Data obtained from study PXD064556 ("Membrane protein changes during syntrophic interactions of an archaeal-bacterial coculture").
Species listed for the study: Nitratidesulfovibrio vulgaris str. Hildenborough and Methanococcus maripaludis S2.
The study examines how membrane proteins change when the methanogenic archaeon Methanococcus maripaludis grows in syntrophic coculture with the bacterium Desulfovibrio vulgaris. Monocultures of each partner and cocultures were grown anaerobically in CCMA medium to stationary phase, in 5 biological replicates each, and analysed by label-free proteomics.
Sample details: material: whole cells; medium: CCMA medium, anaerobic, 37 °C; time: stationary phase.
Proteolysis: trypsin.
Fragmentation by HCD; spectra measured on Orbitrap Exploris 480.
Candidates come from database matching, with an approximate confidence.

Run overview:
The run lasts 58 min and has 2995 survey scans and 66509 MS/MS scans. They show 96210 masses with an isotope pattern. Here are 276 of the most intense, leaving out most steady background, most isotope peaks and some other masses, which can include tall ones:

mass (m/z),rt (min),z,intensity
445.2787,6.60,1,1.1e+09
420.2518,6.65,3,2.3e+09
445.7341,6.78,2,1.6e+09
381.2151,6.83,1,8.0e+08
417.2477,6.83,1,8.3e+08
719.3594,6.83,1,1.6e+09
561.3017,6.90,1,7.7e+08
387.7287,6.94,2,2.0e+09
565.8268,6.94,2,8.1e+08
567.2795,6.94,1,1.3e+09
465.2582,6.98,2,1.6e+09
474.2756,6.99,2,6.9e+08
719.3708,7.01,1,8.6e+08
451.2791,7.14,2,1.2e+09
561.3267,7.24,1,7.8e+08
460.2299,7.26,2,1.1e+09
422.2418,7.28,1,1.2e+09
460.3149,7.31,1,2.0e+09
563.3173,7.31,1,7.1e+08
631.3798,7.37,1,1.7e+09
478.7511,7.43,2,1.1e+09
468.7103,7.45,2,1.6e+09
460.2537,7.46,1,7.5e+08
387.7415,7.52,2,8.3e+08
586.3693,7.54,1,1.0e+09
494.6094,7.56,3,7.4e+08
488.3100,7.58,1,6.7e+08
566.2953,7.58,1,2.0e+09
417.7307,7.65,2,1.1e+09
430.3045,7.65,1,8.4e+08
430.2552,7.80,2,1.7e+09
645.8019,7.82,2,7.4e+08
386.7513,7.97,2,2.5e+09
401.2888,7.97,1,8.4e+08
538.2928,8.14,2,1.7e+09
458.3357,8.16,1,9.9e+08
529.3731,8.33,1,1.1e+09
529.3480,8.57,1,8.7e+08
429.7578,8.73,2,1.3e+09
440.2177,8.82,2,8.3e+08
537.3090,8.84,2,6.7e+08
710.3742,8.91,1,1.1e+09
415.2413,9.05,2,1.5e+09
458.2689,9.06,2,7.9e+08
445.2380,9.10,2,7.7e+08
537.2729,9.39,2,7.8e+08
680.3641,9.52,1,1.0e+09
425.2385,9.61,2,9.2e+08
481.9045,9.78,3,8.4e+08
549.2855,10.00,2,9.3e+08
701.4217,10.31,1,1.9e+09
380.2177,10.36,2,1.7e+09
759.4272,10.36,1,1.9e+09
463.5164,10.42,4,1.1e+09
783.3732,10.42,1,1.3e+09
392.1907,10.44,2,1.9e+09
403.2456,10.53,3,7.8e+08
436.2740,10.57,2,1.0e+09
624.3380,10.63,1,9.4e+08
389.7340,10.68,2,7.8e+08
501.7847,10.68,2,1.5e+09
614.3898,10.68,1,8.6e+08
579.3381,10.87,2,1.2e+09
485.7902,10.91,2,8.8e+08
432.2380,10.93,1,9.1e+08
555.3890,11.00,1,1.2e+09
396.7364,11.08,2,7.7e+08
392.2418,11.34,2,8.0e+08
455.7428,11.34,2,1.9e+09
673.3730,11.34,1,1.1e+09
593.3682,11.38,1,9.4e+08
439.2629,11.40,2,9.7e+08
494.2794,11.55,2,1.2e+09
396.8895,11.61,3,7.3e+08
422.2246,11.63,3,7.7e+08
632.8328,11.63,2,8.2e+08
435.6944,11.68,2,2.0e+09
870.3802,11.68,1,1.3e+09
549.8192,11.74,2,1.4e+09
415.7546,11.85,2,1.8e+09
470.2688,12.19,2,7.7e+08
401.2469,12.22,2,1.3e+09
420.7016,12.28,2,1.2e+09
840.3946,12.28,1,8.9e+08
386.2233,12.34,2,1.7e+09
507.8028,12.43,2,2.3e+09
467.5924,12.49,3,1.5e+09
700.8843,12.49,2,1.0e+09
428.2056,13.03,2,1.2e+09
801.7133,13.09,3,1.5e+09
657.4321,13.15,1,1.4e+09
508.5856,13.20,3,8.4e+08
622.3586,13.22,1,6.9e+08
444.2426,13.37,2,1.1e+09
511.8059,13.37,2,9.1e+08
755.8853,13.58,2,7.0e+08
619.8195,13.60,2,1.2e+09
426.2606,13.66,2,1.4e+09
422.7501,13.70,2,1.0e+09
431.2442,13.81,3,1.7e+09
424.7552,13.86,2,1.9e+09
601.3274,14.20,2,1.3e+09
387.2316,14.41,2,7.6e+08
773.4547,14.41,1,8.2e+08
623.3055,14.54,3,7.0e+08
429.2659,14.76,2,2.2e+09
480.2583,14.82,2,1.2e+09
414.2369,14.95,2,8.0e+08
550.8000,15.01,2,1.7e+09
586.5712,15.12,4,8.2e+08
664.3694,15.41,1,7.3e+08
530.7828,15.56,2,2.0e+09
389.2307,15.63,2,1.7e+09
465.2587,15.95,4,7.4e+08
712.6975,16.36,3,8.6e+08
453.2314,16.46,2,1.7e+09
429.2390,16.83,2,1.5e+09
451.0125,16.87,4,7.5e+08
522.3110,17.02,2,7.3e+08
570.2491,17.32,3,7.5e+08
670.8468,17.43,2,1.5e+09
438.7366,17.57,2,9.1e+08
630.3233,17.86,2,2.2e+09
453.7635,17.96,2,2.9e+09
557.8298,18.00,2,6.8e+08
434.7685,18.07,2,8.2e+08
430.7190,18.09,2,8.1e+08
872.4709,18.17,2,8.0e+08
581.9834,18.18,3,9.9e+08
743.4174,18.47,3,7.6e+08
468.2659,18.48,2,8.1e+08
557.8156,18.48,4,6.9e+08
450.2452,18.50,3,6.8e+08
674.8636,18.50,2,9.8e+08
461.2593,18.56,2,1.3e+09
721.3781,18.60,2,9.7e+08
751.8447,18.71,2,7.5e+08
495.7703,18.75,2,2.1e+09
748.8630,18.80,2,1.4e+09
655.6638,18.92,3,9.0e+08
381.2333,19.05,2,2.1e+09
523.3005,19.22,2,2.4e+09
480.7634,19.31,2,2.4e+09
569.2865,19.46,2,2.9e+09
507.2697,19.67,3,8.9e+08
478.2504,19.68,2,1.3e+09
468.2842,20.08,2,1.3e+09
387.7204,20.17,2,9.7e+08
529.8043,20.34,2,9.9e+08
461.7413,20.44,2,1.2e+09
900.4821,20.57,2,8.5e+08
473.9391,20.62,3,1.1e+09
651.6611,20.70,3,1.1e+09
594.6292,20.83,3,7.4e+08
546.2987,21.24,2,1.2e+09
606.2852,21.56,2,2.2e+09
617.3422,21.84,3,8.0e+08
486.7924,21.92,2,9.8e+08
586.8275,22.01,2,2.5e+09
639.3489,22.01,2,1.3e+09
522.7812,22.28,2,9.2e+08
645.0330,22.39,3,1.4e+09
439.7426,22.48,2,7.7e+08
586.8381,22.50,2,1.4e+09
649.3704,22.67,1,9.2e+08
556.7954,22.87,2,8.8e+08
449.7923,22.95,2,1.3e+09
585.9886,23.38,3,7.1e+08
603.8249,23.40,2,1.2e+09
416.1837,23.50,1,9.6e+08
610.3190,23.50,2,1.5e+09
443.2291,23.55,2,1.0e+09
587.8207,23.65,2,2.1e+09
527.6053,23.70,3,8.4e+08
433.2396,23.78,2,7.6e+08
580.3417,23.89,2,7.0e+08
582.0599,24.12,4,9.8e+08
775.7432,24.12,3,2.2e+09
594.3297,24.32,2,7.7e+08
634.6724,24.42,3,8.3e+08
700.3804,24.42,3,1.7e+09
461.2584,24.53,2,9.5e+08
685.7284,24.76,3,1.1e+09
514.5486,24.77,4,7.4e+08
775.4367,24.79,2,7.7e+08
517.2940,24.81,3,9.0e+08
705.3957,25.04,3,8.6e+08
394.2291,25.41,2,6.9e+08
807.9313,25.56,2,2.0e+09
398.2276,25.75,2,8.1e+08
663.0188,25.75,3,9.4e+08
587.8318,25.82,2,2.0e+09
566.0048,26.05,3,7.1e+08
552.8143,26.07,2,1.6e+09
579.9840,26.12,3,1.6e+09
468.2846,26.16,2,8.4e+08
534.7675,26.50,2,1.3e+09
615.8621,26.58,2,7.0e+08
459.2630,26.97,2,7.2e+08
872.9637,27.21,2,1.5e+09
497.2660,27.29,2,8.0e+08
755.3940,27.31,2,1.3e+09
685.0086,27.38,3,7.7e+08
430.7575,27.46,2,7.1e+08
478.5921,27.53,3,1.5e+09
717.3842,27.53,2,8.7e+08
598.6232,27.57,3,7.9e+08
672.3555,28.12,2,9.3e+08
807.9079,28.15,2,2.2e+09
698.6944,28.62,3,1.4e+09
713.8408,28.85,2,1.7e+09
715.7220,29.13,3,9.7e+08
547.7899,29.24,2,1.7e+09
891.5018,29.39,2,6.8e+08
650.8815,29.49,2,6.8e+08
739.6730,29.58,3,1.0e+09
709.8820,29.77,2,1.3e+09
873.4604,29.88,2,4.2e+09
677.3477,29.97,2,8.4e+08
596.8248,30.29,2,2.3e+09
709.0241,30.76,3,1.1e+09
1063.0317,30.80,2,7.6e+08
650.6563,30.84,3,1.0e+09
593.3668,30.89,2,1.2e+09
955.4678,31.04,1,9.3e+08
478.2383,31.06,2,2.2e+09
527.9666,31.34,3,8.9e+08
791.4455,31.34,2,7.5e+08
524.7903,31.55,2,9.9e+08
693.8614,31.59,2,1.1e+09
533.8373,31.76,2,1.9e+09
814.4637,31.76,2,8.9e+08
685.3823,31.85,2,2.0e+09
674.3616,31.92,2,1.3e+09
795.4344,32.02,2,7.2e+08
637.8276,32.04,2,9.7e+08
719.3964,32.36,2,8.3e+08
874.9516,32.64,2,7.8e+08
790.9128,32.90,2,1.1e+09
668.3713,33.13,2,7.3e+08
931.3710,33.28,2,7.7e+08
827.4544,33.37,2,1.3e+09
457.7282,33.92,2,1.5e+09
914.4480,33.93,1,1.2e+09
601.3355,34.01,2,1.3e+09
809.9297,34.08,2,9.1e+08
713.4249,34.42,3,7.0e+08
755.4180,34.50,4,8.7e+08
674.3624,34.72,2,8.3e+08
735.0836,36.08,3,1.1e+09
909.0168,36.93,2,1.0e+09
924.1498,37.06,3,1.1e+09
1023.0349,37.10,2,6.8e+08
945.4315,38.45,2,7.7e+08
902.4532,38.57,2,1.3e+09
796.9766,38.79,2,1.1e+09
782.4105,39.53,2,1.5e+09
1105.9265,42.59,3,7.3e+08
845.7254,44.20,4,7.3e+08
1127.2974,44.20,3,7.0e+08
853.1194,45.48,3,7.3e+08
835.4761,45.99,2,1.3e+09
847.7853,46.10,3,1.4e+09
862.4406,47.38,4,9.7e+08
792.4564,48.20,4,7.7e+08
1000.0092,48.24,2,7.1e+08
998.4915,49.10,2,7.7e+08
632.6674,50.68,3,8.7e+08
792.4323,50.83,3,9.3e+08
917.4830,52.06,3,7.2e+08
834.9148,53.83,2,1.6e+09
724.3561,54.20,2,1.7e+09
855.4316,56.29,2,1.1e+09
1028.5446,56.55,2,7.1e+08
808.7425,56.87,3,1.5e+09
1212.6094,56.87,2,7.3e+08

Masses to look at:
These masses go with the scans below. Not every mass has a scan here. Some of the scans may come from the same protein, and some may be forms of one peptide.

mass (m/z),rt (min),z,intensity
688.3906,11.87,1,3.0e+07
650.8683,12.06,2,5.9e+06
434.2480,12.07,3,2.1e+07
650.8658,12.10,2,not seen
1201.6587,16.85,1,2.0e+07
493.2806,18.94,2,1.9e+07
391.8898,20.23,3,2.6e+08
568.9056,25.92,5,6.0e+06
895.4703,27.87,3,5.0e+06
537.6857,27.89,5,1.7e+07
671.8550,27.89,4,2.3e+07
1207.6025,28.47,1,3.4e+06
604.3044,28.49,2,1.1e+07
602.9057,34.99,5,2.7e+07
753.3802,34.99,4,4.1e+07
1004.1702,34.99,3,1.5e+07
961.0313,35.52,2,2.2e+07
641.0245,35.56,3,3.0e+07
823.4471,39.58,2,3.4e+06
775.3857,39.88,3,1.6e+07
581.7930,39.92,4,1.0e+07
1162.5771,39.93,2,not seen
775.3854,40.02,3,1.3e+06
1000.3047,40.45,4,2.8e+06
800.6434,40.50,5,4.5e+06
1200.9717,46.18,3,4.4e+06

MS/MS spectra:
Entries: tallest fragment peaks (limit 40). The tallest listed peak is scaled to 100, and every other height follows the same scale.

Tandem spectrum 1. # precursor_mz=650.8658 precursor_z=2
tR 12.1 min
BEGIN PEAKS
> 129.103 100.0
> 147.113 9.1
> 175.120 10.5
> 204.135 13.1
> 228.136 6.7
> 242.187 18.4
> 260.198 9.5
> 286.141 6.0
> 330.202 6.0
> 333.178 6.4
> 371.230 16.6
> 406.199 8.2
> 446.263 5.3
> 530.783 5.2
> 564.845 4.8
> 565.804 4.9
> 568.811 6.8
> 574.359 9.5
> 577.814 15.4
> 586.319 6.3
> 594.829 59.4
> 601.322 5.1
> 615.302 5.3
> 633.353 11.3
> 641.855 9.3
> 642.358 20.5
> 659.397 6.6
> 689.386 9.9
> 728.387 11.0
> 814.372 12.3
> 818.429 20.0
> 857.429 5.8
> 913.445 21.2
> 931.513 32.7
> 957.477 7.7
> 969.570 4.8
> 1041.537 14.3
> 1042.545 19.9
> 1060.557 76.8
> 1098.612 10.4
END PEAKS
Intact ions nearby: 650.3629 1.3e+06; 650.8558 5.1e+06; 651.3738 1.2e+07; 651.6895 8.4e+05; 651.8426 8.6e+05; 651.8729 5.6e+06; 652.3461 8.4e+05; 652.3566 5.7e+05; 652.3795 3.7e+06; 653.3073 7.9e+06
Leading candidate: GDRELNEVKLK
Assignment confidence: almost certain, 99%
Lower-ranked matches: -
Source protein: Proline--tRNA ligase (proS, Q72CD8, Nitratidesulfovibrio vulgaris)
What each peak is: 129.103 [y1-H2O], 147.113 [y1], 260.198 [y2], 564.845 [y9 2+], 568.811 [b10-H2O 2+], 577.814 [b10 2+], 641.855 [prec-H2O 2+], 642.358 [prec-NH3 2+], 814.372 [b7], 913.445 [b8], 1041.537 [b9]
Looks chimeric with: IKEIEDKIEGK (2+, m/z 651.38): 204.135 [y2], 242.187 [b2], 333.178 [y3], 371.230 [b3], 446.263 [y4], 574.359 [y5], 689.386 [y6], 728.387 [b6], 818.429 [y7], 931.513 [y8], 969.570 [b8], 1060.557 [y9], 1098.612 [b9]

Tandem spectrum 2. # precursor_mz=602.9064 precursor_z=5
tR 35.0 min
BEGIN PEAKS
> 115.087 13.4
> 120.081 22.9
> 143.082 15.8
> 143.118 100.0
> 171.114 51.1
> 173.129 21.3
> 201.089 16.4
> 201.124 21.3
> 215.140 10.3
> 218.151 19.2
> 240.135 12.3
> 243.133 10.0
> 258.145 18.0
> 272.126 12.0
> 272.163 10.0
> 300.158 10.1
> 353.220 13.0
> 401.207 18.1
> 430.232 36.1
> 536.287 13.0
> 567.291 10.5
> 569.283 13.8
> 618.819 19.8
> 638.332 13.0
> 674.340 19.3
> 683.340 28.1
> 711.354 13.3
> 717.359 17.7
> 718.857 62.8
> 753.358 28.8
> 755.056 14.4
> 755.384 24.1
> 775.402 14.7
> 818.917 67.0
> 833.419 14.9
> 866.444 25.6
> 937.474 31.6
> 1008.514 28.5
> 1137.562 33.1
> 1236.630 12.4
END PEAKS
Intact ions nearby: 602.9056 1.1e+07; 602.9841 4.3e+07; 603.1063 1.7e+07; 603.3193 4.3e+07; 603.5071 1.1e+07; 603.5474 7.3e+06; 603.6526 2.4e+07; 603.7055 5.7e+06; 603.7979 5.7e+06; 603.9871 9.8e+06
Leading candidate: AAEIESFLEAEGHDVLLDDRDERPGVK
Assignment confidence: about even, 60%
Lower-ranked matches: -
Source protein: Proline--tRNA ligase (proS, Q72CD8, Nitratidesulfovibrio vulgaris), if the peptide is right
What each peak is: 115.087 [a2], 120.081 [immonium F], 143.082 [b2], 272.126 [b3], 536.287 [y9 2+], 674.340 [y18 3+], 717.359 [y19 3+], 755.056 [y20 3+], 755.384 [y20 3+ M+1]
Looks chimeric with: AVSLAEVEAALDAHPDAK (3+, m/z 602.99): 171.114 [b2], 218.151 [y2], 258.145 [b3], 430.232 [y4], 567.291 [y5], 638.332 [y6], 753.358 [y7], 866.444 [y8], 937.474 [y9], 1008.514 [y10], 1137.562 [y11], 1236.630 [y12]

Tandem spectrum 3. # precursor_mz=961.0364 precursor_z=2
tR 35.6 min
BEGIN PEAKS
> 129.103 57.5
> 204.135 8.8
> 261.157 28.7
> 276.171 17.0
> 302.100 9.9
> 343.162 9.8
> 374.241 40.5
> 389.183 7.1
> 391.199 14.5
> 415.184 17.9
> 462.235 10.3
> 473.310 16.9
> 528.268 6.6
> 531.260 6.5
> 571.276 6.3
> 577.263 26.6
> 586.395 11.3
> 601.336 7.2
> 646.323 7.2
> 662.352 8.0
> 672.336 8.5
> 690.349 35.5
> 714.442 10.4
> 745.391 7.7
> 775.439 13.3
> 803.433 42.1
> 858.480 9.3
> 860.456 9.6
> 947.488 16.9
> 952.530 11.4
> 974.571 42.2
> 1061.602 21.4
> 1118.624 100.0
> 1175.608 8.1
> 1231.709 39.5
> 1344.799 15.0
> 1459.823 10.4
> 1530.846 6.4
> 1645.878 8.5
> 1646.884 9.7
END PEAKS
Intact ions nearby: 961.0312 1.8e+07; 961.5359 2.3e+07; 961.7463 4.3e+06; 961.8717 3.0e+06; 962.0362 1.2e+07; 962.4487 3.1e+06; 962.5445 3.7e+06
Leading candidate: FKDADLIGSPYQLVLGGK
Assignment confidence: almost certain, 99%
Lower-ranked matches: -
Source protein: Proline--tRNA ligase (proS, Q72CD8, Nitratidesulfovibrio vulgaris)
What each peak is: 129.103 [y1-H2O], 204.135 [y2], 261.157 [y3], 276.171 [b2], 302.100 [int. DAD], 374.241 [y4], 389.183 [int. PYQ], 391.199 [b3], 415.184 [int. DADL], 462.235 [b4], 473.310 [y5], 577.263 [b5], 586.395 [y6], 601.336 [int. PYQLV], 662.352 [a6], 672.336 [b6-H2O], 690.349 [b6], 775.439 [a7], 803.433 [b7], 860.456 [b8], 947.488 [b9], 974.571 [y9], 1061.602 [y10], 1118.624 [y11], 1231.709 [y12], 1344.799 [y13], 1459.823 [y14], 1530.846 [y15], 1645.878 [y16], 1646.884 [y16 M+1]

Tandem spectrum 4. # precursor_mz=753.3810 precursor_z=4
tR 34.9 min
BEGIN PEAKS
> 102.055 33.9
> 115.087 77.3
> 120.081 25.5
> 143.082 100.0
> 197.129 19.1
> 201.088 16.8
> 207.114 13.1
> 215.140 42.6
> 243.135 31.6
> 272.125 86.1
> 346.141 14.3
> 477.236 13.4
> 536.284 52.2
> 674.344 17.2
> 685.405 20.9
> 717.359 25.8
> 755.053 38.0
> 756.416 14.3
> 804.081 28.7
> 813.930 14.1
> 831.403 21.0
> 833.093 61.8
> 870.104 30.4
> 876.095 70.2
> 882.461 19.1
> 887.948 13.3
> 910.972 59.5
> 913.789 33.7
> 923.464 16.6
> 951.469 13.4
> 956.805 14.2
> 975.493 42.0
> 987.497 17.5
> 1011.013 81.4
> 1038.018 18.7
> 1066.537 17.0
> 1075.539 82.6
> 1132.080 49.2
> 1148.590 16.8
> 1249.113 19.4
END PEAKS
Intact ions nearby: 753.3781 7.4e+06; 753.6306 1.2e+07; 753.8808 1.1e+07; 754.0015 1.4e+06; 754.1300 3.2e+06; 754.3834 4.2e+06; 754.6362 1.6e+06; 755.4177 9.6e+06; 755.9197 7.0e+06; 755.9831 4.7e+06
Leading candidate: AAEIESFLEAEGHDVLLDDRDERPGVK
Assignment confidence: almost certain, 99%
Lower-ranked matches: -
Source protein: Proline--tRNA ligase (proS, Q72CD8, Nitratidesulfovibrio vulgaris)
What each peak is: 102.055 [immonium E], 115.087 [a2], 120.081 [immonium F], 143.082 [b2], 201.088 [int. AE], 215.140 [int. EI-CO], 243.135 [int. EI], 272.125 [b3], 477.236 [int. IESF], 536.284 [y9 2+], 674.344 [y18 3+], 685.405 [y6], 717.359 [y19 3+], 755.053 [y20 3+], 756.416 [y13 2+], 804.081 [y21 3+], 813.930 [y14 2+], 833.093 [y22 3+], 876.095 [y23 3+], 882.461 [y15 2+], 910.972 [y16 2+], 913.789 [y24 3+], 956.805 [y25 3+], 975.493 [y17 2+], 1011.013 [y18 2+], 1066.537 [y19-H2O 2+], 1075.539 [y19 2+], 1132.080 [y20 2+]

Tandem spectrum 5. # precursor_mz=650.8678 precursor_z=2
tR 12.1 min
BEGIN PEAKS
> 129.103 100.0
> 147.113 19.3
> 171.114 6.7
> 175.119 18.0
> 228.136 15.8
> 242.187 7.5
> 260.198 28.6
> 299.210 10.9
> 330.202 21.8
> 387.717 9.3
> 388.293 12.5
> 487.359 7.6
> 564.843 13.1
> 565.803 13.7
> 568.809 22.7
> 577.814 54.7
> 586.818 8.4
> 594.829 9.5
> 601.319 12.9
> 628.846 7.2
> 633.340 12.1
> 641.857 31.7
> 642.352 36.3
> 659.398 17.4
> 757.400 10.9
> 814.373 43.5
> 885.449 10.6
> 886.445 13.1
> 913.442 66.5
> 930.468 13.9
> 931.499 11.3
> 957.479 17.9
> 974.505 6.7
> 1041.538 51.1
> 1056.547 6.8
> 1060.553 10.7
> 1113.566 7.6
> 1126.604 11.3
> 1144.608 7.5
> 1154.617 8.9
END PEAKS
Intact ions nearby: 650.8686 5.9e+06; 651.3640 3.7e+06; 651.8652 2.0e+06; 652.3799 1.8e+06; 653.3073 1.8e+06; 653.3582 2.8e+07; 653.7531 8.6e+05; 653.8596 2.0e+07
The same precursor as scan 1 and at about the same time. Recurring here: that scan's b7, b8, b9, b10 2+, y1, y2 and y9 2+.
Leading candidate: GDRELNEVKLK
Assignment confidence: almost certain, 99%
Lower-ranked matches: -
Source protein: Proline--tRNA ligase (proS, Q72CD8, Nitratidesulfovibrio vulgaris)
What each peak is: 129.103 [y1-H2O], 147.113 [y1], 228.136 [int. LN], 242.187 [y2-H2O], 260.198 [y2], 388.293 [y3], 487.359 [y4], 564.843 [y9 2+], 568.809 [b10-H2O 2+], 577.814 [b10 2+], 641.857 [prec-H2O 2+], 642.352 [prec-NH3 2+], 814.373 [b7], 885.449 [a8], 913.442 [b8], 1041.538 [b9], 1154.617 [b10]

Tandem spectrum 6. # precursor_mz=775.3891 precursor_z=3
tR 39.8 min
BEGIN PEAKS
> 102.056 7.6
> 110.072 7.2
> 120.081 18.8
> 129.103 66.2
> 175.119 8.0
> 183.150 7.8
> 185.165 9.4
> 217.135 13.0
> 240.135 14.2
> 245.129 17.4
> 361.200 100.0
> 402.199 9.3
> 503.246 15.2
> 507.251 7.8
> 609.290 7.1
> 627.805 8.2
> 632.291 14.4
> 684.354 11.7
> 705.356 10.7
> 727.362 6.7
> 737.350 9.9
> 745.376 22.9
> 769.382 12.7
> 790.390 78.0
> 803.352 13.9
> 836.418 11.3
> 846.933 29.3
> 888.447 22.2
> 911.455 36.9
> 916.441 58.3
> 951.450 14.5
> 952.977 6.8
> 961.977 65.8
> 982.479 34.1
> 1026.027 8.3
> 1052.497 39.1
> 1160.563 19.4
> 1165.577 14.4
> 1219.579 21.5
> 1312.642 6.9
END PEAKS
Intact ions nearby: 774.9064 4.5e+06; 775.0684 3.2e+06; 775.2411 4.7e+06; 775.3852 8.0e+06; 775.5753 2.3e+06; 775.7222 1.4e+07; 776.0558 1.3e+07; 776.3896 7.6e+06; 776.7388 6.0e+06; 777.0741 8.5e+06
Leading candidate: SGEKTELPVEGFAEAFRDWR
Assignment confidence: highly likely, 90%
Lower-ranked matches: -
Source protein: Proline--tRNA ligase (proS, Q72CD8, Nitratidesulfovibrio vulgaris)
What each peak is: 102.056 [immonium E], 120.081 [immonium F], 175.119 [y1], 361.200 [y2], 402.199 [b4], 503.246 [b5], 627.805 [y10 2+], 632.291 [b6], 684.354 [y17 3+], 727.362 [b7-H2O], 745.376 [b7], 769.382 [prec-H2O 3+], 790.390 [y13 2+], 846.933 [y14 2+], 911.455 [y15 2+], 916.441 [b17-NH3 2+], 952.977 [y16-H2O 2+], 961.977 [y16 2+], 982.479 [b18 2+], 1026.027 [y17 2+]
Looks chimeric with: ETERETGIPFITDVQDEFAK (3+, m/z 775.72): 609.290 [y5], 737.350 [y6], 803.352 [b7], 836.418 [y7], 951.450 [y8], 1052.497 [y9], 1160.563 [b10], 1165.577 [y10], 1312.642 [y11]

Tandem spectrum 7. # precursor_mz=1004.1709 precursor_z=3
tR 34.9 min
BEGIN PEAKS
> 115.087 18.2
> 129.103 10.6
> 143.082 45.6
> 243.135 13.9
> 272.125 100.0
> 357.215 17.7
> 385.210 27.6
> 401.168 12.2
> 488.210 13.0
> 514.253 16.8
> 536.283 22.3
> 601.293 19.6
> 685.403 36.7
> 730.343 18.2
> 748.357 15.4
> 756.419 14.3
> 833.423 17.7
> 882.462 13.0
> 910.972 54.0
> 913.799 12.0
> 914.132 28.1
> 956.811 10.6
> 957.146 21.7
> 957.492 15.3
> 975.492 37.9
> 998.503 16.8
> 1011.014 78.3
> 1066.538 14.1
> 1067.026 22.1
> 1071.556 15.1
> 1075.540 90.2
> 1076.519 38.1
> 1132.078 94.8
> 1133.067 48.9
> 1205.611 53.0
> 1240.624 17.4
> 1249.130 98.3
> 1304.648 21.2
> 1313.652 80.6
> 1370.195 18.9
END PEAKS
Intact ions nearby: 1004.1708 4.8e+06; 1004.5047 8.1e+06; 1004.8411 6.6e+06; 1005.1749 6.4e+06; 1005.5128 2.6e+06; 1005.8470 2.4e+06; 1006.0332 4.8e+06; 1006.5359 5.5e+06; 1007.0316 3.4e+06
Same neutral mass as scan 4, in a different charge state and at about the same time. The peaks in common include scan 4's y15 2+, y16 2+, y17 2+, y18 2+, y19 2+, y20 2+, y24 3+ and y25 3+.
Leading candidate: AAEIESFLEAEGHDVLLDDRDERPGVK
Assignment confidence: almost certain, 99%
Lower-ranked matches: -
Source protein: Proline--tRNA ligase (proS, Q72CD8, Nitratidesulfovibrio vulgaris)
What each peak is: 115.087 [a2], 129.103 [y1-H2O], 143.082 [b2], 243.135 [int. EI], 272.125 [b3], 357.215 [a4], 385.210 [b4], 514.253 [b5], 536.283 [y9 2+], 601.293 [b6], 685.403 [y6], 730.343 [b7-H2O], 748.357 [b7], 756.419 [y13 2+], 882.462 [y15 2+], 910.972 [y16 2+], 913.799 [y24 3+], 914.132 [y24 3+ M+1], 956.811 [y25 3+], 957.146 [y25 3+ M+1], 975.492 [y17 2+], 998.503 [prec-NH3 3+], 1011.014 [y18 2+], 1066.538 [y19-H2O 2+], 1067.026 [y19-NH3 2+], 1071.556 [y9], 1075.540 [y19 2+], 1132.078 [y20 2+], 1205.611 [y21 2+], 1240.624 [y22-NH3 2+], 1249.130 [y22 2+], 1304.648 [y23-H2O 2+], 1313.652 [y23 2+], 1370.195 [y24 2+]

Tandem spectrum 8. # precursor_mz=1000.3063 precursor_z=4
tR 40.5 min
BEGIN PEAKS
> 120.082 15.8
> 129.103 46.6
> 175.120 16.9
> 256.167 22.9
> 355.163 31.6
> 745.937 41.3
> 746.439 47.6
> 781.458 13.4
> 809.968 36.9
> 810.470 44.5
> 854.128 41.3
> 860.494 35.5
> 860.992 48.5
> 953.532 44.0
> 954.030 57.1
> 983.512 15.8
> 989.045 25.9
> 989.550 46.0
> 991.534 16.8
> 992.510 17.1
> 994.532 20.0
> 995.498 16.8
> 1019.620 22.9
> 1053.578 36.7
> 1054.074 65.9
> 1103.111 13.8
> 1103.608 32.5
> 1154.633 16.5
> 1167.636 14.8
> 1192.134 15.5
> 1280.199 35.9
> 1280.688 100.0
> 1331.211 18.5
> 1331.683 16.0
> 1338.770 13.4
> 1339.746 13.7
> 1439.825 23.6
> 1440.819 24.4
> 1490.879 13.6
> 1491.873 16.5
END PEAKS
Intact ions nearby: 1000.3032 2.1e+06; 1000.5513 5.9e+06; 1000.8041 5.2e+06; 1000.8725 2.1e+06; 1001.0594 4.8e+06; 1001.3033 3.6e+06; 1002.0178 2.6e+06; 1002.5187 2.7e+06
Leading candidate: LKNLLGADSLELATPEQVEAWTGAPVGFAGPVGLHGVKR
Assignment confidence: highly likely, 90%
Lower-ranked matches: -
Source protein: Proline--tRNA ligase (proS, Q72CD8, Nitratidesulfovibrio vulgaris)
What each peak is: 120.082 [immonium F], 175.120 [y1], 256.167 [y7 3+], 355.163 [int. PEQ], 745.937 [y15 2+], 746.439 [y15 2+ M+1], 781.458 [y16 2+], 809.968 [y17 2+], 810.470 [y17 2+ M+1], 860.494 [y18 2+], 860.992 [y18 2+ M+1], 953.532 [y19 2+], 954.030 [y19 2+ M+1], 989.045 [y20 2+], 989.550 [y20 2+ M+1], 1019.620 [y10], 1053.578 [y21 2+], 1054.074 [y21 2+ M+1], 1103.111 [y22 2+], 1103.608 [y22 2+ M+1], 1280.199 [y25 2+], 1338.770 [b13], 1439.825 [b14], 1440.819 [b14 M+1], 1490.879 [y15], 1491.873 [y15 M+1]

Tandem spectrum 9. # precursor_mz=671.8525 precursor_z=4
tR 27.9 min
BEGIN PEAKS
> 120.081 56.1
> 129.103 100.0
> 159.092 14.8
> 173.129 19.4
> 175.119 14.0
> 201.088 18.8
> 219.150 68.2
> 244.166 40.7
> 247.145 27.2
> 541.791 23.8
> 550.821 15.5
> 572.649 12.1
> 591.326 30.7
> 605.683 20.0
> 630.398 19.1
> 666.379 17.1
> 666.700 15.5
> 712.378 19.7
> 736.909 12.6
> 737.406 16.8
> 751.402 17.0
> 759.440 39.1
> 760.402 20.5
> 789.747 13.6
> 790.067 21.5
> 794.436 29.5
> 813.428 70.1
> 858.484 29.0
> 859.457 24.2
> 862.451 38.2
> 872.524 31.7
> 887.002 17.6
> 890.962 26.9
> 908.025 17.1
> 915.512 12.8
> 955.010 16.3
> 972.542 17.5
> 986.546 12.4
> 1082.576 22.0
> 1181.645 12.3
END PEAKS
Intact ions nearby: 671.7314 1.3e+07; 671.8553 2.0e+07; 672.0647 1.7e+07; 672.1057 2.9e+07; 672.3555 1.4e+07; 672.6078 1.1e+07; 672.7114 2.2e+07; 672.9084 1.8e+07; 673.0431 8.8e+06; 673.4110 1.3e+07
Leading candidate: VFADTELKGDAGWIVGANKADTHLR
Assignment confidence: highly likely, 90%
Lower-ranked matches: -
Source protein: Proline--tRNA ligase (proS, Q72CD8, Nitratidesulfovibrio vulgaris)
What each peak is: 120.081 [immonium F], 159.092 [immonium W], 175.119 [y1], 219.150 [a2], 247.145 [b2], 541.791 [y10 2+], 591.326 [y11 2+], 712.378 [y6], 751.402 [y21 3+], 789.747 [y22 3+], 813.428 [y23 3+], 862.451 [y16 2+], 890.962 [y17 2+], 955.010 [y18 2+], 1082.576 [y10], 1181.645 [y11]

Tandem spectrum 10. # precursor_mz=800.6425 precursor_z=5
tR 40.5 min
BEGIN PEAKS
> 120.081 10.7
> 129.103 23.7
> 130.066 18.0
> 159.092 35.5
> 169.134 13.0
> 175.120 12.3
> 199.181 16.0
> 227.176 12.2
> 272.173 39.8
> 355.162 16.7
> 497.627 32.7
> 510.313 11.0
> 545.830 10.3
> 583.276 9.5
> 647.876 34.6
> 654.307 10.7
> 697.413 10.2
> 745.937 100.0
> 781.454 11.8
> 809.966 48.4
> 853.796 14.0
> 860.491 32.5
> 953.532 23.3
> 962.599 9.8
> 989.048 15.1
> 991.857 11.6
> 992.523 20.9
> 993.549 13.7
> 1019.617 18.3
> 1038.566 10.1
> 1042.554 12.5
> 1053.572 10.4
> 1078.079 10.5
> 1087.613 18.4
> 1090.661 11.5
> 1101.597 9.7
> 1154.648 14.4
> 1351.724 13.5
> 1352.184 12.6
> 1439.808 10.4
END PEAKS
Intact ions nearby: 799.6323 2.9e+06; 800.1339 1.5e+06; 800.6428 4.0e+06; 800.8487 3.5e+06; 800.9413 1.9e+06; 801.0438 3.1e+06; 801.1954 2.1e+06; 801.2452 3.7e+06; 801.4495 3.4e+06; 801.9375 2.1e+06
Leading candidate: LKNLLGADSLELATPEQVEAWTGAPVGFAGPVGLHGVKR selected as M+1
Assignment confidence: highly likely, 85%
Lower-ranked matches: -
Source protein: Proline--tRNA ligase (proS, Q72CD8, Nitratidesulfovibrio vulgaris)
What each peak is: 120.081 [immonium F], 159.092 [immonium W], 175.120 [y1], 199.181 [int. LL-CO], 227.176 [int. LL], 355.162 [int. PEQ], 497.627 [y15 3+], 510.313 [y10 2+], 545.830 [y11 2+], 583.276 [int. PEQVE], 647.876 [y13 2+], 697.413 [y14 2+], 745.937 [y15 2+], 781.454 [y16 2+], 809.966 [y17 2+], 853.796 [y25 3+], 860.491 [y18 2+], 953.532 [y19 2+], 962.599 [y9], 989.048 [y20 2+], 991.857 [y29 3+], 1019.617 [y10], 1053.572 [y21 2+], 1090.661 [y11], 1154.648 [b11], 1439.808 [b14]

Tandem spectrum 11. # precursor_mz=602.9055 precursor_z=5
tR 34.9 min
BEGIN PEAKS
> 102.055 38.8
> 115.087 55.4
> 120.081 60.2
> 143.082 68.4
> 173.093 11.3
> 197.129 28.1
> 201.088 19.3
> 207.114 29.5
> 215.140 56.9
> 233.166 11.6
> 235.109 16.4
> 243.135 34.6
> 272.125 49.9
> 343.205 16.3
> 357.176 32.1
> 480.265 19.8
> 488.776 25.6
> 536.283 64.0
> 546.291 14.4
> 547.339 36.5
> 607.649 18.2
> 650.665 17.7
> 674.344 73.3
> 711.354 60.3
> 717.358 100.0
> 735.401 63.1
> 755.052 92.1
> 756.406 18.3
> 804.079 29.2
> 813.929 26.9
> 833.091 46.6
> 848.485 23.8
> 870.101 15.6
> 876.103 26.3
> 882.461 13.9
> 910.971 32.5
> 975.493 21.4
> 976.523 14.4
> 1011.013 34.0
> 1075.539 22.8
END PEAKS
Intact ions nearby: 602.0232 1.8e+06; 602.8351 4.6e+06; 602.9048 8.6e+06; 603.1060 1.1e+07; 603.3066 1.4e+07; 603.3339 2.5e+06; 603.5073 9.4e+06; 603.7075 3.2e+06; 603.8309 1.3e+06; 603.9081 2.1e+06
The same neutral mass as scan 7, in a different charge state and at about the same time. Shared peaks include scan 7's b2, b3, y9 2+, y15 2+, y16 2+, y17 2+, y18 2+ and y19 2+.
Leading candidate: AAEIESFLEAEGHDVLLDDRDERPGVK
Assignment confidence: almost certain, 99%
Lower-ranked matches: -
Source protein: Proline--tRNA ligase (proS, Q72CD8, Nitratidesulfovibrio vulgaris)
What each peak is: 102.055 [immonium E], 115.087 [a2], 120.081 [immonium F], 143.082 [b2], 173.093 [int. AE-CO], 201.088 [int. AE], 207.114 [int. SF-CO], 215.140 [int. EI-CO], 235.109 [int. SF], 243.135 [int. EI], 272.125 [b3], 343.205 [y6 2+], 536.283 [y9 2+], 607.649 [y16 3+], 650.665 [y17 3+], 674.344 [y18 3+], 717.358 [y19 3+], 755.052 [y20 3+], 804.079 [y21 3+], 813.929 [y14 2+], 833.091 [y22 3+], 876.103 [y23 3+], 882.461 [y15 2+], 910.971 [y16 2+], 975.493 [y17 2+], 1011.013 [y18 2+], 1075.539 [y19 2+]

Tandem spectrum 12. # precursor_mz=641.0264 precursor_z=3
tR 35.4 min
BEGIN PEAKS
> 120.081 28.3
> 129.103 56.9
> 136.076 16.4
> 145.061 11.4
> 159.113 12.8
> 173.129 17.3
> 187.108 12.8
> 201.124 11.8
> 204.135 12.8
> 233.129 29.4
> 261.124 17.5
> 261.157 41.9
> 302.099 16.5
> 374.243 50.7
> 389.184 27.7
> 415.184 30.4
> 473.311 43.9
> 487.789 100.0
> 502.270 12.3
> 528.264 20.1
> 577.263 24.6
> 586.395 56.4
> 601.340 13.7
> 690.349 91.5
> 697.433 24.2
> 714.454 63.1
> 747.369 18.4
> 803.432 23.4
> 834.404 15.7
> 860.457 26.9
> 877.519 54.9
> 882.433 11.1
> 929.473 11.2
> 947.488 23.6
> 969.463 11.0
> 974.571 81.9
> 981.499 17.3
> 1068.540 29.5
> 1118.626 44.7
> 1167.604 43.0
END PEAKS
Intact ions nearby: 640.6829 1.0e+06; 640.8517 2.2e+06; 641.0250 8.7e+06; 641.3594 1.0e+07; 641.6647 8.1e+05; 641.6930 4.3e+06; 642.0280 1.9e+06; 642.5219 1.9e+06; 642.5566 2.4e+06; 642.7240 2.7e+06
The same neutral mass as scan 3, at another charge and at about the same time. The peaks in common include scan 3's b9, y2, y3, y4, y5, y6, y9 and y11.
Leading candidate: FKDADLIGSPYQLVLGGK
Assignment confidence: almost certain, 99%
Lower-ranked matches: -
Source protein: Proline--tRNA ligase (proS, Q72CD8, Nitratidesulfovibrio vulgaris)
What each peak is: 120.081 [immonium F], 129.103 [y1-H2O], 136.076 [immonium Y], 145.061 [int. GS], 187.108 [y2-NH3], 204.135 [y2], 233.129 [int. PY-CO], 261.124 [int. PY], 261.157 [y3], 302.099 [int. DAD], 374.243 [y4], 389.184 [int. PYQ], 415.184 [int. DADL], 473.311 [y5], 487.789 [y9 2+], 502.270 [int. PYQL], 577.263 [b5], 586.395 [y6], 601.340 [int. PYQLV], 690.349 [b6], 697.433 [y7-NH3], 714.454 [y7], 803.432 [b7], 860.457 [b8], 877.519 [y8], 929.473 [b9-H2O], 947.488 [b9], 974.571 [y9], 1118.626 [y11]

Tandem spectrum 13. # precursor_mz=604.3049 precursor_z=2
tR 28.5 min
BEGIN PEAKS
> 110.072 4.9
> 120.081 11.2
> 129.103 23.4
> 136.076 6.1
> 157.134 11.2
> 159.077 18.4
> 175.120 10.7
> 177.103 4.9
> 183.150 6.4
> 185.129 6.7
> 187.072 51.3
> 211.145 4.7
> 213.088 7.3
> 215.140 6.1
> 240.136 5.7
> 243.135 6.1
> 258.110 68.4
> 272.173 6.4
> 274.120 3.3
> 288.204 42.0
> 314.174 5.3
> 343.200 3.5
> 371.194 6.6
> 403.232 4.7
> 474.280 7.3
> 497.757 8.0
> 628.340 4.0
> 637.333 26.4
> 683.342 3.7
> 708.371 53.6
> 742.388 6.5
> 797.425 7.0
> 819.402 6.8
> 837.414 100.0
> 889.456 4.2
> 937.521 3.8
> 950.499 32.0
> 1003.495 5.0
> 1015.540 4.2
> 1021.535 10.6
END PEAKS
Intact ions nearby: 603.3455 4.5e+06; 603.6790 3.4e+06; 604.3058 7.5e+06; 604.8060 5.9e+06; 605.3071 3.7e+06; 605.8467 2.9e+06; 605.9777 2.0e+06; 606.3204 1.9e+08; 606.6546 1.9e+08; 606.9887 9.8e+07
Leading candidate: DAAIEAYADLR
Assignment confidence: almost certain, 99%
Lower-ranked matches: -
Source protein: Proline--tRNA ligase (proS, Q72CD8, Nitratidesulfovibrio vulgaris)
What each peak is: 136.076 [immonium Y], 157.134 [int. AI-CO], 159.077 [a2], 175.120 [y1], 185.129 [int. AI], 187.072 [b2], 215.140 [int. IE-CO], 243.135 [int. IE], 258.110 [b3], 288.204 [y2], 314.174 [int. AIE], 343.200 [a4], 371.194 [b4], 403.232 [y3], 637.333 [y5], 708.371 [y6], 819.402 [y7-H2O], 837.414 [y7], 950.499 [y8], 1021.535 [y9]

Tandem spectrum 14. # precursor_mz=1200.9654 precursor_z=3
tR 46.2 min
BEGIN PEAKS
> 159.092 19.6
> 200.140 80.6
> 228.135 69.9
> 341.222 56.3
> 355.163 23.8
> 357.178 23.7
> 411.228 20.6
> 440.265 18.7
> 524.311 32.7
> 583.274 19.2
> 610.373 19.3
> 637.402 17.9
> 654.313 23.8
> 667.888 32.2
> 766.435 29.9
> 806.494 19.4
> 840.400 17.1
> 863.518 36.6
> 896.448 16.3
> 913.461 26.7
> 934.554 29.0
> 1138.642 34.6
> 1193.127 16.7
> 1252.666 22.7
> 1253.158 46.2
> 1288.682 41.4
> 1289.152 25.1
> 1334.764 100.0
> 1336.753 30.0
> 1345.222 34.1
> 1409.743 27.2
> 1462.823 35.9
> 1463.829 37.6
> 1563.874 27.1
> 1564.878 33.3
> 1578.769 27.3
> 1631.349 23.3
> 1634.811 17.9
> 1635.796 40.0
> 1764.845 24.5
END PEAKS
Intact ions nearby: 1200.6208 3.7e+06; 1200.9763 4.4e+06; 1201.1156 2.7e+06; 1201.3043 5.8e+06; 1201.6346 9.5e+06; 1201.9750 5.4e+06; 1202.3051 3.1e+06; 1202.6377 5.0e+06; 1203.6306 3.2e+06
Leading candidate: NLLGADSLELATPEQVEAWTGAPVGFAGPVGLHGVK
Assignment confidence: highly likely, 90%
Lower-ranked matches: -
Source protein: Proline--tRNA ligase (proS, Q72CD8, Nitratidesulfovibrio vulgaris)
What each peak is: 159.092 [immonium W], 200.140 [a2], 228.135 [b2], 341.222 [b3], 355.163 [int. PEQ], 357.178 [int. EQV], 440.265 [y4], 583.274 [int. PEQVE], 610.373 [y6], 654.313 [b7-NH3], 667.888 [y14 2+], 806.494 [y8], 863.518 [y9], 896.448 [b9-NH3], 913.461 [b9], 934.554 [y10], 1138.642 [y12], 1193.127 [y24-H2O 2+], 1252.666 [y25 2+], 1253.158 [y25 2+ M+1], 1334.764 [y14], 1462.823 [y16], 1463.829 [y16 M+1], 1563.874 [y17], 1564.878 [y17 M+1]

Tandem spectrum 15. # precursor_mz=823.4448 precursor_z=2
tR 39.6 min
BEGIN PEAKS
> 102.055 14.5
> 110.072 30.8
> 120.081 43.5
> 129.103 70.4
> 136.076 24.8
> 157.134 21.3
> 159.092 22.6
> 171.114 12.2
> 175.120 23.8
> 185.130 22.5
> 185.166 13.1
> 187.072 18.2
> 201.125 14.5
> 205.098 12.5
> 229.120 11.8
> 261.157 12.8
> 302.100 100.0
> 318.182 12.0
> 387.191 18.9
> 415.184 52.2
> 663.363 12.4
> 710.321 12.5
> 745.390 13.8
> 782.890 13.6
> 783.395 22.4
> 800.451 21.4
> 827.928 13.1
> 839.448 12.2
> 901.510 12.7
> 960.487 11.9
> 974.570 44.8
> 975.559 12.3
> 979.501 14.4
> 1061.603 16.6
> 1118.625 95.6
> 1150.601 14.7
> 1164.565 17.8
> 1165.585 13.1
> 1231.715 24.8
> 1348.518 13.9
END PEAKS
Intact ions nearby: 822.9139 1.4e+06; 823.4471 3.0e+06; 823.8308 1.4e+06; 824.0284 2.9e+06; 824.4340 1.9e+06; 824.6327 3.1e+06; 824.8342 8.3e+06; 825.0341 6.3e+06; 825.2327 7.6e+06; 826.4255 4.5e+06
Against scan 12, the neutral mass is about 275.18 Da lighter. The peaks in common include that scan's y3, y9 and y11.
Leading candidate: DADLIGSPYQLVLGGK
Assignment confidence: highly likely, 90%
Lower-ranked matches: -
Source protein: Proline--tRNA ligase (proS, Q72CD8, Nitratidesulfovibrio vulgaris)
What each peak is: 129.103 [y1-H2O], 136.076 [immonium Y], 171.114 [int. IG], 187.072 [b2], 201.125 [int. DL-CO], 229.120 [int. DL], 261.157 [y3], 302.100 [b3], 387.191 [a4], 415.184 [b4], 974.570 [y9], 1061.603 [y10], 1118.625 [y11], 1231.715 [y12]

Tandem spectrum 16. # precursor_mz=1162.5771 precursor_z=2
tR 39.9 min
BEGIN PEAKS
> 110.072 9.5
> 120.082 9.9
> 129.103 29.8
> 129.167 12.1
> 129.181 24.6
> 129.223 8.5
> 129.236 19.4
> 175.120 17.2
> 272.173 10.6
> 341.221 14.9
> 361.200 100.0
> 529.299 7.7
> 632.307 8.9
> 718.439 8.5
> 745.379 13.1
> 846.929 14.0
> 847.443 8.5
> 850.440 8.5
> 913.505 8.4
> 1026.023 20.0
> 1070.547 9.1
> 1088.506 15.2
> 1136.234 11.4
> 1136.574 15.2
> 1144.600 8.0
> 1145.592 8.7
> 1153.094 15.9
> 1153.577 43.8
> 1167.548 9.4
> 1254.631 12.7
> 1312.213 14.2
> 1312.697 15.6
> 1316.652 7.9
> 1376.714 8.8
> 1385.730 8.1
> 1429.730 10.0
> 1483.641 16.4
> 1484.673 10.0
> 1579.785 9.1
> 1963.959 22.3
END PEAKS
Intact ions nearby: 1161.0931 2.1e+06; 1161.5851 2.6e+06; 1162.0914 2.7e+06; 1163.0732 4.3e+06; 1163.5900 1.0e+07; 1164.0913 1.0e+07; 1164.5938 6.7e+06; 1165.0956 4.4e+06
The same neutral mass as scan 6, at another charge and at about the same time. Recurring here: that scan's b7, y1, y2, y14 2+ and y17 2+.
Leading candidate: SGEKTELPVEGFAEAFRDWR
Assignment confidence: highly likely, 90%
Lower-ranked matches: -
Source protein: Proline--tRNA ligase (proS, Q72CD8, Nitratidesulfovibrio vulgaris)
What each peak is: 120.082 [immonium F], 175.120 [y1], 361.200 [y2], 632.307 [b6], 745.379 [b7], 846.929 [y14 2+], 850.440 [y6], 1026.023 [y17 2+], 1070.547 [b10], 1153.577 [prec-H2O 2+], 1254.631 [y10], 1579.785 [y13], 1963.959 [b18]

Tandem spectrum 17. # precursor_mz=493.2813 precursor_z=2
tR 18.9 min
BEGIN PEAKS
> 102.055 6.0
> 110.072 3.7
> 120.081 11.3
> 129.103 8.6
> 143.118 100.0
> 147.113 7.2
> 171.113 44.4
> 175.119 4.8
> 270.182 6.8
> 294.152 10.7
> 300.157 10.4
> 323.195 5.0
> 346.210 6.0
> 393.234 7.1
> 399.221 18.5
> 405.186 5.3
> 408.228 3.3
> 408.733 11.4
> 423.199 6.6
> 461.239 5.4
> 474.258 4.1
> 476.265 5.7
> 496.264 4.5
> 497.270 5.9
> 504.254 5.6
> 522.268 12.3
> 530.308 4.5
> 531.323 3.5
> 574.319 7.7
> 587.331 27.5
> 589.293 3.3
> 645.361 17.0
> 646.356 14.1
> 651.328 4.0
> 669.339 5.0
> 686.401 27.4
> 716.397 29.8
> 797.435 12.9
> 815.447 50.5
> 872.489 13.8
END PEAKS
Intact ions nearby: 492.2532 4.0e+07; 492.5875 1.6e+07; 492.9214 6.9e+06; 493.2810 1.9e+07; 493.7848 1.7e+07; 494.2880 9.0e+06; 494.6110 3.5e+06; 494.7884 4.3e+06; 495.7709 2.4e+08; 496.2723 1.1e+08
Leading candidate: GIEVGHVFK
Assignment confidence: almost certain, 99%
Lower-ranked matches: -
Source protein: Proline--tRNA ligase (proS, Q72CD8, Nitratidesulfovibrio vulgaris)
What each peak is: 102.055 [immonium E], 110.072 [immonium H], 120.081 [immonium F], 129.103 [y1-H2O], 143.118 [a2], 147.113 [y1], 171.113 [b2], 300.157 [b3], 399.221 [b4], 408.228 [y7 2+], 423.199 [int. EVGH], 530.308 [y4], 587.331 [y5], 686.401 [y6], 797.435 [y7-H2O], 815.447 [y7]

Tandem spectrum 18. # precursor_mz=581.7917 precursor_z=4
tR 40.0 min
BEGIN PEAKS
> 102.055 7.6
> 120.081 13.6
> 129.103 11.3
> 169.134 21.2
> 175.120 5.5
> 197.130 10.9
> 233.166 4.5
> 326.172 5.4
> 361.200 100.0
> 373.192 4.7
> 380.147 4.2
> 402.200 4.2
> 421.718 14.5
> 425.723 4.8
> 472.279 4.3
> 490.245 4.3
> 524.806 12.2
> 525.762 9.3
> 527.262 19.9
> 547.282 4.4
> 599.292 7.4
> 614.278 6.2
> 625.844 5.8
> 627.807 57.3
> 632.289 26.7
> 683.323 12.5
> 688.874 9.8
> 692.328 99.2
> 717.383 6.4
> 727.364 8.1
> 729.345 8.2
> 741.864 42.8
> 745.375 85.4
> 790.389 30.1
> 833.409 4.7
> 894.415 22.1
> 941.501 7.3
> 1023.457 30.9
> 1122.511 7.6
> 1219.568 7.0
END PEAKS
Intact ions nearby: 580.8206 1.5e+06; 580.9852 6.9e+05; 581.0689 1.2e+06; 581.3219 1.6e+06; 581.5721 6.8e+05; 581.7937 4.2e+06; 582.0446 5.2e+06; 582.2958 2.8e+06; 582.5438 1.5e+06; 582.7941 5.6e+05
The same neutral mass as scan 16, at another charge and at about the same time. Shared peaks include that scan's b7, y1 and y2.
Leading candidate: SGEKTELPVEGFAEAFRDWR
Assignment confidence: almost certain, 99%
Lower-ranked matches: -
Source protein: Proline--tRNA ligase (proS, Q72CD8, Nitratidesulfovibrio vulgaris)
What each peak is: 102.055 [immonium E], 120.081 [immonium F], 169.134 [int. PV-CO], 175.120 [y1], 197.130 [int. PV], 326.172 [int. PVE], 361.200 [y2], 373.192 [b7 2+], 402.200 [b4], 421.718 [b8 2+], 425.723 [y6 2+], 472.279 [int. KTEL], 490.245 [y7 2+], 525.762 [y8 2+], 527.262 [y13 3+], 599.292 [y9 2+], 614.278 [b6-H2O], 627.807 [y10 2+], 632.289 [b6], 683.323 [y11-H2O 2+], 692.328 [y11 2+], 717.383 [a7], 727.364 [y18 3+], 729.345 [b14-NH3 2+], 741.864 [y12 2+], 745.375 [b7], 790.389 [y13 2+], 833.409 [y6-NH3], 941.501 [b9]

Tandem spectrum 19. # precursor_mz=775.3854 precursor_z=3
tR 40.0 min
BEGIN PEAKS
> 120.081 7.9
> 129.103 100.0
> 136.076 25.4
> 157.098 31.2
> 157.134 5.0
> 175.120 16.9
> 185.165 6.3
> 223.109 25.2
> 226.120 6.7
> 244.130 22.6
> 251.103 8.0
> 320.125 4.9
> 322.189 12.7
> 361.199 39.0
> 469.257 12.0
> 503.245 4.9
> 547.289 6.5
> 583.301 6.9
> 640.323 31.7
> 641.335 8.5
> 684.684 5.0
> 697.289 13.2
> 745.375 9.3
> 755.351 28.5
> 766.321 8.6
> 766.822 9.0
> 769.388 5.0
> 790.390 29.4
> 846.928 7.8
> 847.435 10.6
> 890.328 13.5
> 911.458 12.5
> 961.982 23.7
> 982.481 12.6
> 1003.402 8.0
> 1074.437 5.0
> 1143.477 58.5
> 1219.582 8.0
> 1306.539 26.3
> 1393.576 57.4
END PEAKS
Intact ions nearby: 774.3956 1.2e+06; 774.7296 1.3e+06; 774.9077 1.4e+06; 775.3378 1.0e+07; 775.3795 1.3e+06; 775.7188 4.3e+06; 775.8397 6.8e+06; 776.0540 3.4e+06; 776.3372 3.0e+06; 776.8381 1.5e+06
Same neutral mass as scan 18, at another charge and at about the same time. The peaks in common include that scan's b7, y1, y2 and y13 2+.
Leading candidate: SGEKTELPVEGFAEAFRDWR
Assignment confidence: highly likely, 90%
Lower-ranked matches: -
Source protein: Proline--tRNA ligase (proS, Q72CD8, Nitratidesulfovibrio vulgaris)
What each peak is: 120.081 [immonium F], 175.120 [y1], 361.199 [y2], 503.245 [b5], 745.375 [b7], 769.388 [prec-H2O 3+], 790.390 [y13 2+], 846.928 [y14 2+], 847.435 [y14 2+ M+1], 911.458 [y15 2+], 961.982 [y16 2+], 982.481 [b18 2+]

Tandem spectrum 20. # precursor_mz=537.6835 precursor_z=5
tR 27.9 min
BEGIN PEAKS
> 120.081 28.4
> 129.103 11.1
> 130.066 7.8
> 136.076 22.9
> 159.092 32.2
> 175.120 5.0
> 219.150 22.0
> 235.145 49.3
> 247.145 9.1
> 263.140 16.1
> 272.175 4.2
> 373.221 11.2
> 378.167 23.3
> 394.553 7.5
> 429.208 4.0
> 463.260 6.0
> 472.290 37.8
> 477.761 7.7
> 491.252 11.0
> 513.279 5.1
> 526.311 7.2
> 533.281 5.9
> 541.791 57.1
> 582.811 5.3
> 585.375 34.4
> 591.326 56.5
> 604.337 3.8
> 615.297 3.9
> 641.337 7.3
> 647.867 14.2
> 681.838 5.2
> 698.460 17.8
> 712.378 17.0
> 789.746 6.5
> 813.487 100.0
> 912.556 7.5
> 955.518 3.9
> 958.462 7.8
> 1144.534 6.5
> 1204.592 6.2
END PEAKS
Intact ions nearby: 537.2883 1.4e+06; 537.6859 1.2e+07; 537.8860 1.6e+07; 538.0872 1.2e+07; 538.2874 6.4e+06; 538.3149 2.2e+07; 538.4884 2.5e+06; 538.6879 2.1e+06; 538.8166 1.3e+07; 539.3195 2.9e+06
The same neutral mass as scan 9, at another charge and at about the same time. The peaks in common include scan 9's b2, y1, y6, y10 2+, y11 2+ and y22 3+.
Leading candidate: VFADTELKGDAGWIVGANKADTHLR
Assignment confidence: almost certain, 99%
Lower-ranked matches: -
Source protein: Proline--tRNA ligase (proS, Q72CD8, Nitratidesulfovibrio vulgaris)
What each peak is: 120.081 [immonium F], 159.092 [immonium W], 175.120 [y1], 219.150 [a2], 247.145 [b2], 394.553 [y11 3+], 429.208 [int. NKAD], 477.761 [y8 2+], 513.279 [y9 2+], 526.311 [y4], 533.281 [y10-NH3 2+], 541.791 [y10 2+], 582.811 [y11-NH3 2+], 591.326 [y11 2+], 641.337 [y5], 647.867 [y12 2+], 712.378 [y6], 789.746 [y22 3+], 1204.592 [b12]
Looks chimeric with: YVDLIVTPR (2+, m/z 538.32): 263.140 [b2], 272.175 [y2], 373.221 [y3], 378.167 [b3], 472.290 [y4], 491.252 [b4], 585.375 [y5], 604.337 [b5], 698.460 [y6], 813.487 [y7], 912.556 [y8]

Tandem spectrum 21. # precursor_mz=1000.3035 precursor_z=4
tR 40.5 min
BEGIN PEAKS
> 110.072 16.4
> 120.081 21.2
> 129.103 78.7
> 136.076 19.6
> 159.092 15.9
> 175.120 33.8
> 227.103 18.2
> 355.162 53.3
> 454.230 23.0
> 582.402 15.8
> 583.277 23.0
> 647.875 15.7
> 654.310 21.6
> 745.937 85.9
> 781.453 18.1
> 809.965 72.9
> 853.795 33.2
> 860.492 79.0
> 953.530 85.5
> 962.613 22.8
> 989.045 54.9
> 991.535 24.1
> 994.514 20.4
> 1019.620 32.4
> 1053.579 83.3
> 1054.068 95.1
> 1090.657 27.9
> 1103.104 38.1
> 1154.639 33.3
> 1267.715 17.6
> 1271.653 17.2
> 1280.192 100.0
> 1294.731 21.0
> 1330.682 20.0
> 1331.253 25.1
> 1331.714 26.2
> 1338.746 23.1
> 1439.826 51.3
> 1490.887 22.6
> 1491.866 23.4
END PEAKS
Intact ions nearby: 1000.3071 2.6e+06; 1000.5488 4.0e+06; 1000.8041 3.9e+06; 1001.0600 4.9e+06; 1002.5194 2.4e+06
Same precursor as scan 8 and at about the same time. The peaks in common include that scan's y16 2+, y17 2+, y18 2+, y19 2+, y20 2+, y21 2+, y22 2+ and y25 2+.
Leading candidate: LKNLLGADSLELATPEQVEAWTGAPVGFAGPVGLHGVKR
Assignment confidence: highly likely, 90%
Lower-ranked matches: -
Source protein: Proline--tRNA ligase (proS, Q72CD8, Nitratidesulfovibrio vulgaris)
What each peak is: 110.072 [immonium H], 120.081 [immonium F], 159.092 [immonium W], 175.120 [y1], 227.103 [int. PE], 355.162 [int. PEQ], 454.230 [int. PEQV], 582.402 [b5], 583.277 [int. PEQVE], 647.875 [y13 2+], 654.310 [int. PEQVEA], 745.937 [y15 2+], 781.453 [y16 2+], 809.965 [y17 2+], 853.795 [y25 3+], 860.492 [y18 2+], 953.530 [y19 2+], 989.045 [y20 2+], 1019.620 [y10], 1053.579 [y21 2+], 1090.657 [y11], 1103.104 [y22 2+], 1154.639 [b11], 1267.715 [b12], 1271.653 [y25-NH3 2+], 1280.192 [y25 2+], 1294.731 [y13], 1330.682 [y26 2+], 1338.746 [b13], 1439.826 [b14], 1490.887 [y15]

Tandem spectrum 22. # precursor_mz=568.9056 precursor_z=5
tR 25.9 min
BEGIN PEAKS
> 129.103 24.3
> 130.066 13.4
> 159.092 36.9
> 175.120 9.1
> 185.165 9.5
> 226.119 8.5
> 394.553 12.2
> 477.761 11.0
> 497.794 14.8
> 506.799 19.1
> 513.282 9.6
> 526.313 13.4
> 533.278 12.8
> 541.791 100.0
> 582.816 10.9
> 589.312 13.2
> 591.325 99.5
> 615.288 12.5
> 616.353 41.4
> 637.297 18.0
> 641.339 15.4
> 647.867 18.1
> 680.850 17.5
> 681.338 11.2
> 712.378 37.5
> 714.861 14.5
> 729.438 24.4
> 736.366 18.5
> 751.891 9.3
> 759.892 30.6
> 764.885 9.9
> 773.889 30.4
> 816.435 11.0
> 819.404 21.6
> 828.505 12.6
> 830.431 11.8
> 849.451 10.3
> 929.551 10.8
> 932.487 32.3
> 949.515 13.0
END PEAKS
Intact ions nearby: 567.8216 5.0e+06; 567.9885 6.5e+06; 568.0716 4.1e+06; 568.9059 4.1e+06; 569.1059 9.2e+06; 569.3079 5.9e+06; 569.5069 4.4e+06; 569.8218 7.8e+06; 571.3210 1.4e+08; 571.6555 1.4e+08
Against scan 20, this peptide measures about 156.11 Da heavier. The peaks in common include scan 20's y5, y6, y8 2+, y9 2+, y10 2+, y11 2+, y11 3+ and y12 2+.
Leading candidate: RVFADTELKGDAGWIVGANKADTHLR
Assignment confidence: almost certain, 99%
Lower-ranked matches: -
Source protein: Proline--tRNA ligase (proS, Q72CD8, Nitratidesulfovibrio vulgaris)
What each peak is: 159.092 [immonium W], 175.120 [y1], 394.553 [y11 3+], 477.761 [y8 2+], 513.282 [y9 2+], 526.313 [y4], 533.278 [y10-NH3 2+], 541.791 [y10 2+], 582.816 [y11-NH3 2+], 589.312 [b5], 591.325 [y11 2+], 641.339 [y5], 647.867 [y12 2+], 680.850 [b13 2+], 712.378 [y6], 764.885 [b14-H2O 2+], 773.889 [b14 2+], 819.404 [b7], 830.431 [b15 2+], 932.487 [b8]

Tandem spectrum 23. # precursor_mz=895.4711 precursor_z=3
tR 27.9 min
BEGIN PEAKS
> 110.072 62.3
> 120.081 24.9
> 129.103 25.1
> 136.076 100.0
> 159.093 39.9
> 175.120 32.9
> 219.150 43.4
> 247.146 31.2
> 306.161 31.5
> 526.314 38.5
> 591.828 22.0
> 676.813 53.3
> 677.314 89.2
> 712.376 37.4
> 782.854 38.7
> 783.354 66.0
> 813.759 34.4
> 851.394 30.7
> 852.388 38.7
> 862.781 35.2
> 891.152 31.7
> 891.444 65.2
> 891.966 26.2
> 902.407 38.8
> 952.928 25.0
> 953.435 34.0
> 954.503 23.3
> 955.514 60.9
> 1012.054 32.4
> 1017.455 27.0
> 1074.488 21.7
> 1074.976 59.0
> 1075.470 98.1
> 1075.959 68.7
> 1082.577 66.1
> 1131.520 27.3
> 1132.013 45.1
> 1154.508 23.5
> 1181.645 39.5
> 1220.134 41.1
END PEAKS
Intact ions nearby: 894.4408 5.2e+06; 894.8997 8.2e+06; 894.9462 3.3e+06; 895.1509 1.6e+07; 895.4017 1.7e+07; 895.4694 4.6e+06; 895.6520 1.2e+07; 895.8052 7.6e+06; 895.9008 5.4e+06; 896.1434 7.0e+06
The same neutral mass as scan 20, in a different charge state and at about the same time. Shared peaks include scan 20's b2, y1, y4 and y6.
Leading candidate: VFADTELKGDAGWIVGANKADTHLR
Assignment confidence: highly likely, 90%
Lower-ranked matches: -
Source protein: Proline--tRNA ligase (proS, Q72CD8, Nitratidesulfovibrio vulgaris)
What each peak is: 110.072 [immonium H], 120.081 [immonium F], 159.093 [immonium W], 175.120 [y1], 219.150 [a2], 247.146 [b2], 526.314 [y4], 712.376 [y6], 1082.577 [y10], 1181.645 [y11]

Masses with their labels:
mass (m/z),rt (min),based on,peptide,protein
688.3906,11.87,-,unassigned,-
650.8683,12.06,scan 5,GDRELNEVKLK,proS
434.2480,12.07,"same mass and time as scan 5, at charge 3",GDRELNEVKLK,proS
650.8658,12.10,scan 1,GDRELNEVKLK,proS
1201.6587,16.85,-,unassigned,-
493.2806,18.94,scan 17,GIEVGHVFK,proS
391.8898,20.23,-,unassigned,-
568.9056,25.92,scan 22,RVFADTELKGDAGWIVGANKADTHLR,proS
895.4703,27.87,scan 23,VFADTELKGDAGWIVGANKADTHLR,proS
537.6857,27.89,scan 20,VFADTELKGDAGWIVGANKADTHLR,proS
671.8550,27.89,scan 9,VFADTELKGDAGWIVGANKADTHLR,proS
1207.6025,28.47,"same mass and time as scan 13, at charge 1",DAAIEAYADLR,proS
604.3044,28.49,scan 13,DAAIEAYADLR,proS
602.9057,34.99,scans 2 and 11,AAEIESFLEAEGHDVLLDDRDERPGVK,proS
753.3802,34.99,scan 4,AAEIESFLEAEGHDVLLDDRDERPGVK,proS
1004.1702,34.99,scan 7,AAEIESFLEAEGHDVLLDDRDERPGVK,proS
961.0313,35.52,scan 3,FKDADLIGSPYQLVLGGK,proS
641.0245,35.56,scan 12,FKDADLIGSPYQLVLGGK,proS
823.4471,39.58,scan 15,DADLIGSPYQLVLGGK,proS
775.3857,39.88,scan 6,SGEKTELPVEGFAEAFRDWR,proS
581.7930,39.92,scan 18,SGEKTELPVEGFAEAFRDWR,proS
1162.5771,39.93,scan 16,SGEKTELPVEGFAEAFRDWR,proS
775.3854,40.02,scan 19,SGEKTELPVEGFAEAFRDWR,proS
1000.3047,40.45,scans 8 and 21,LKNLLGADSLELATPEQVEAWTGAPVGFAGPVGLHGVKR,proS
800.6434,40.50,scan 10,LKNLLGADSLELATPEQVEAWTGAPVGFAGPVGLHGVKR selected as M+1,proS
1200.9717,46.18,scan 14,NLLGADSLELATPEQVEAWTGAPVGFAGPVGLHGVK,proS

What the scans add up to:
- Scans 1, 3, 4, 5, 6, 7, 8, 9, 10, 11, 12, 13, 14, 15, 16, 17, 18, 19, 20, 21, 22 and 23: 11 peptides of Proline--tRNA ligase (proS, Q72CD8, Nitratidesulfovibrio vulgaris). These scans cover residues 295-367, 374-384, 404-412, 488-532 and 546-565 of its 574 residues. Scan 2 may belong here too.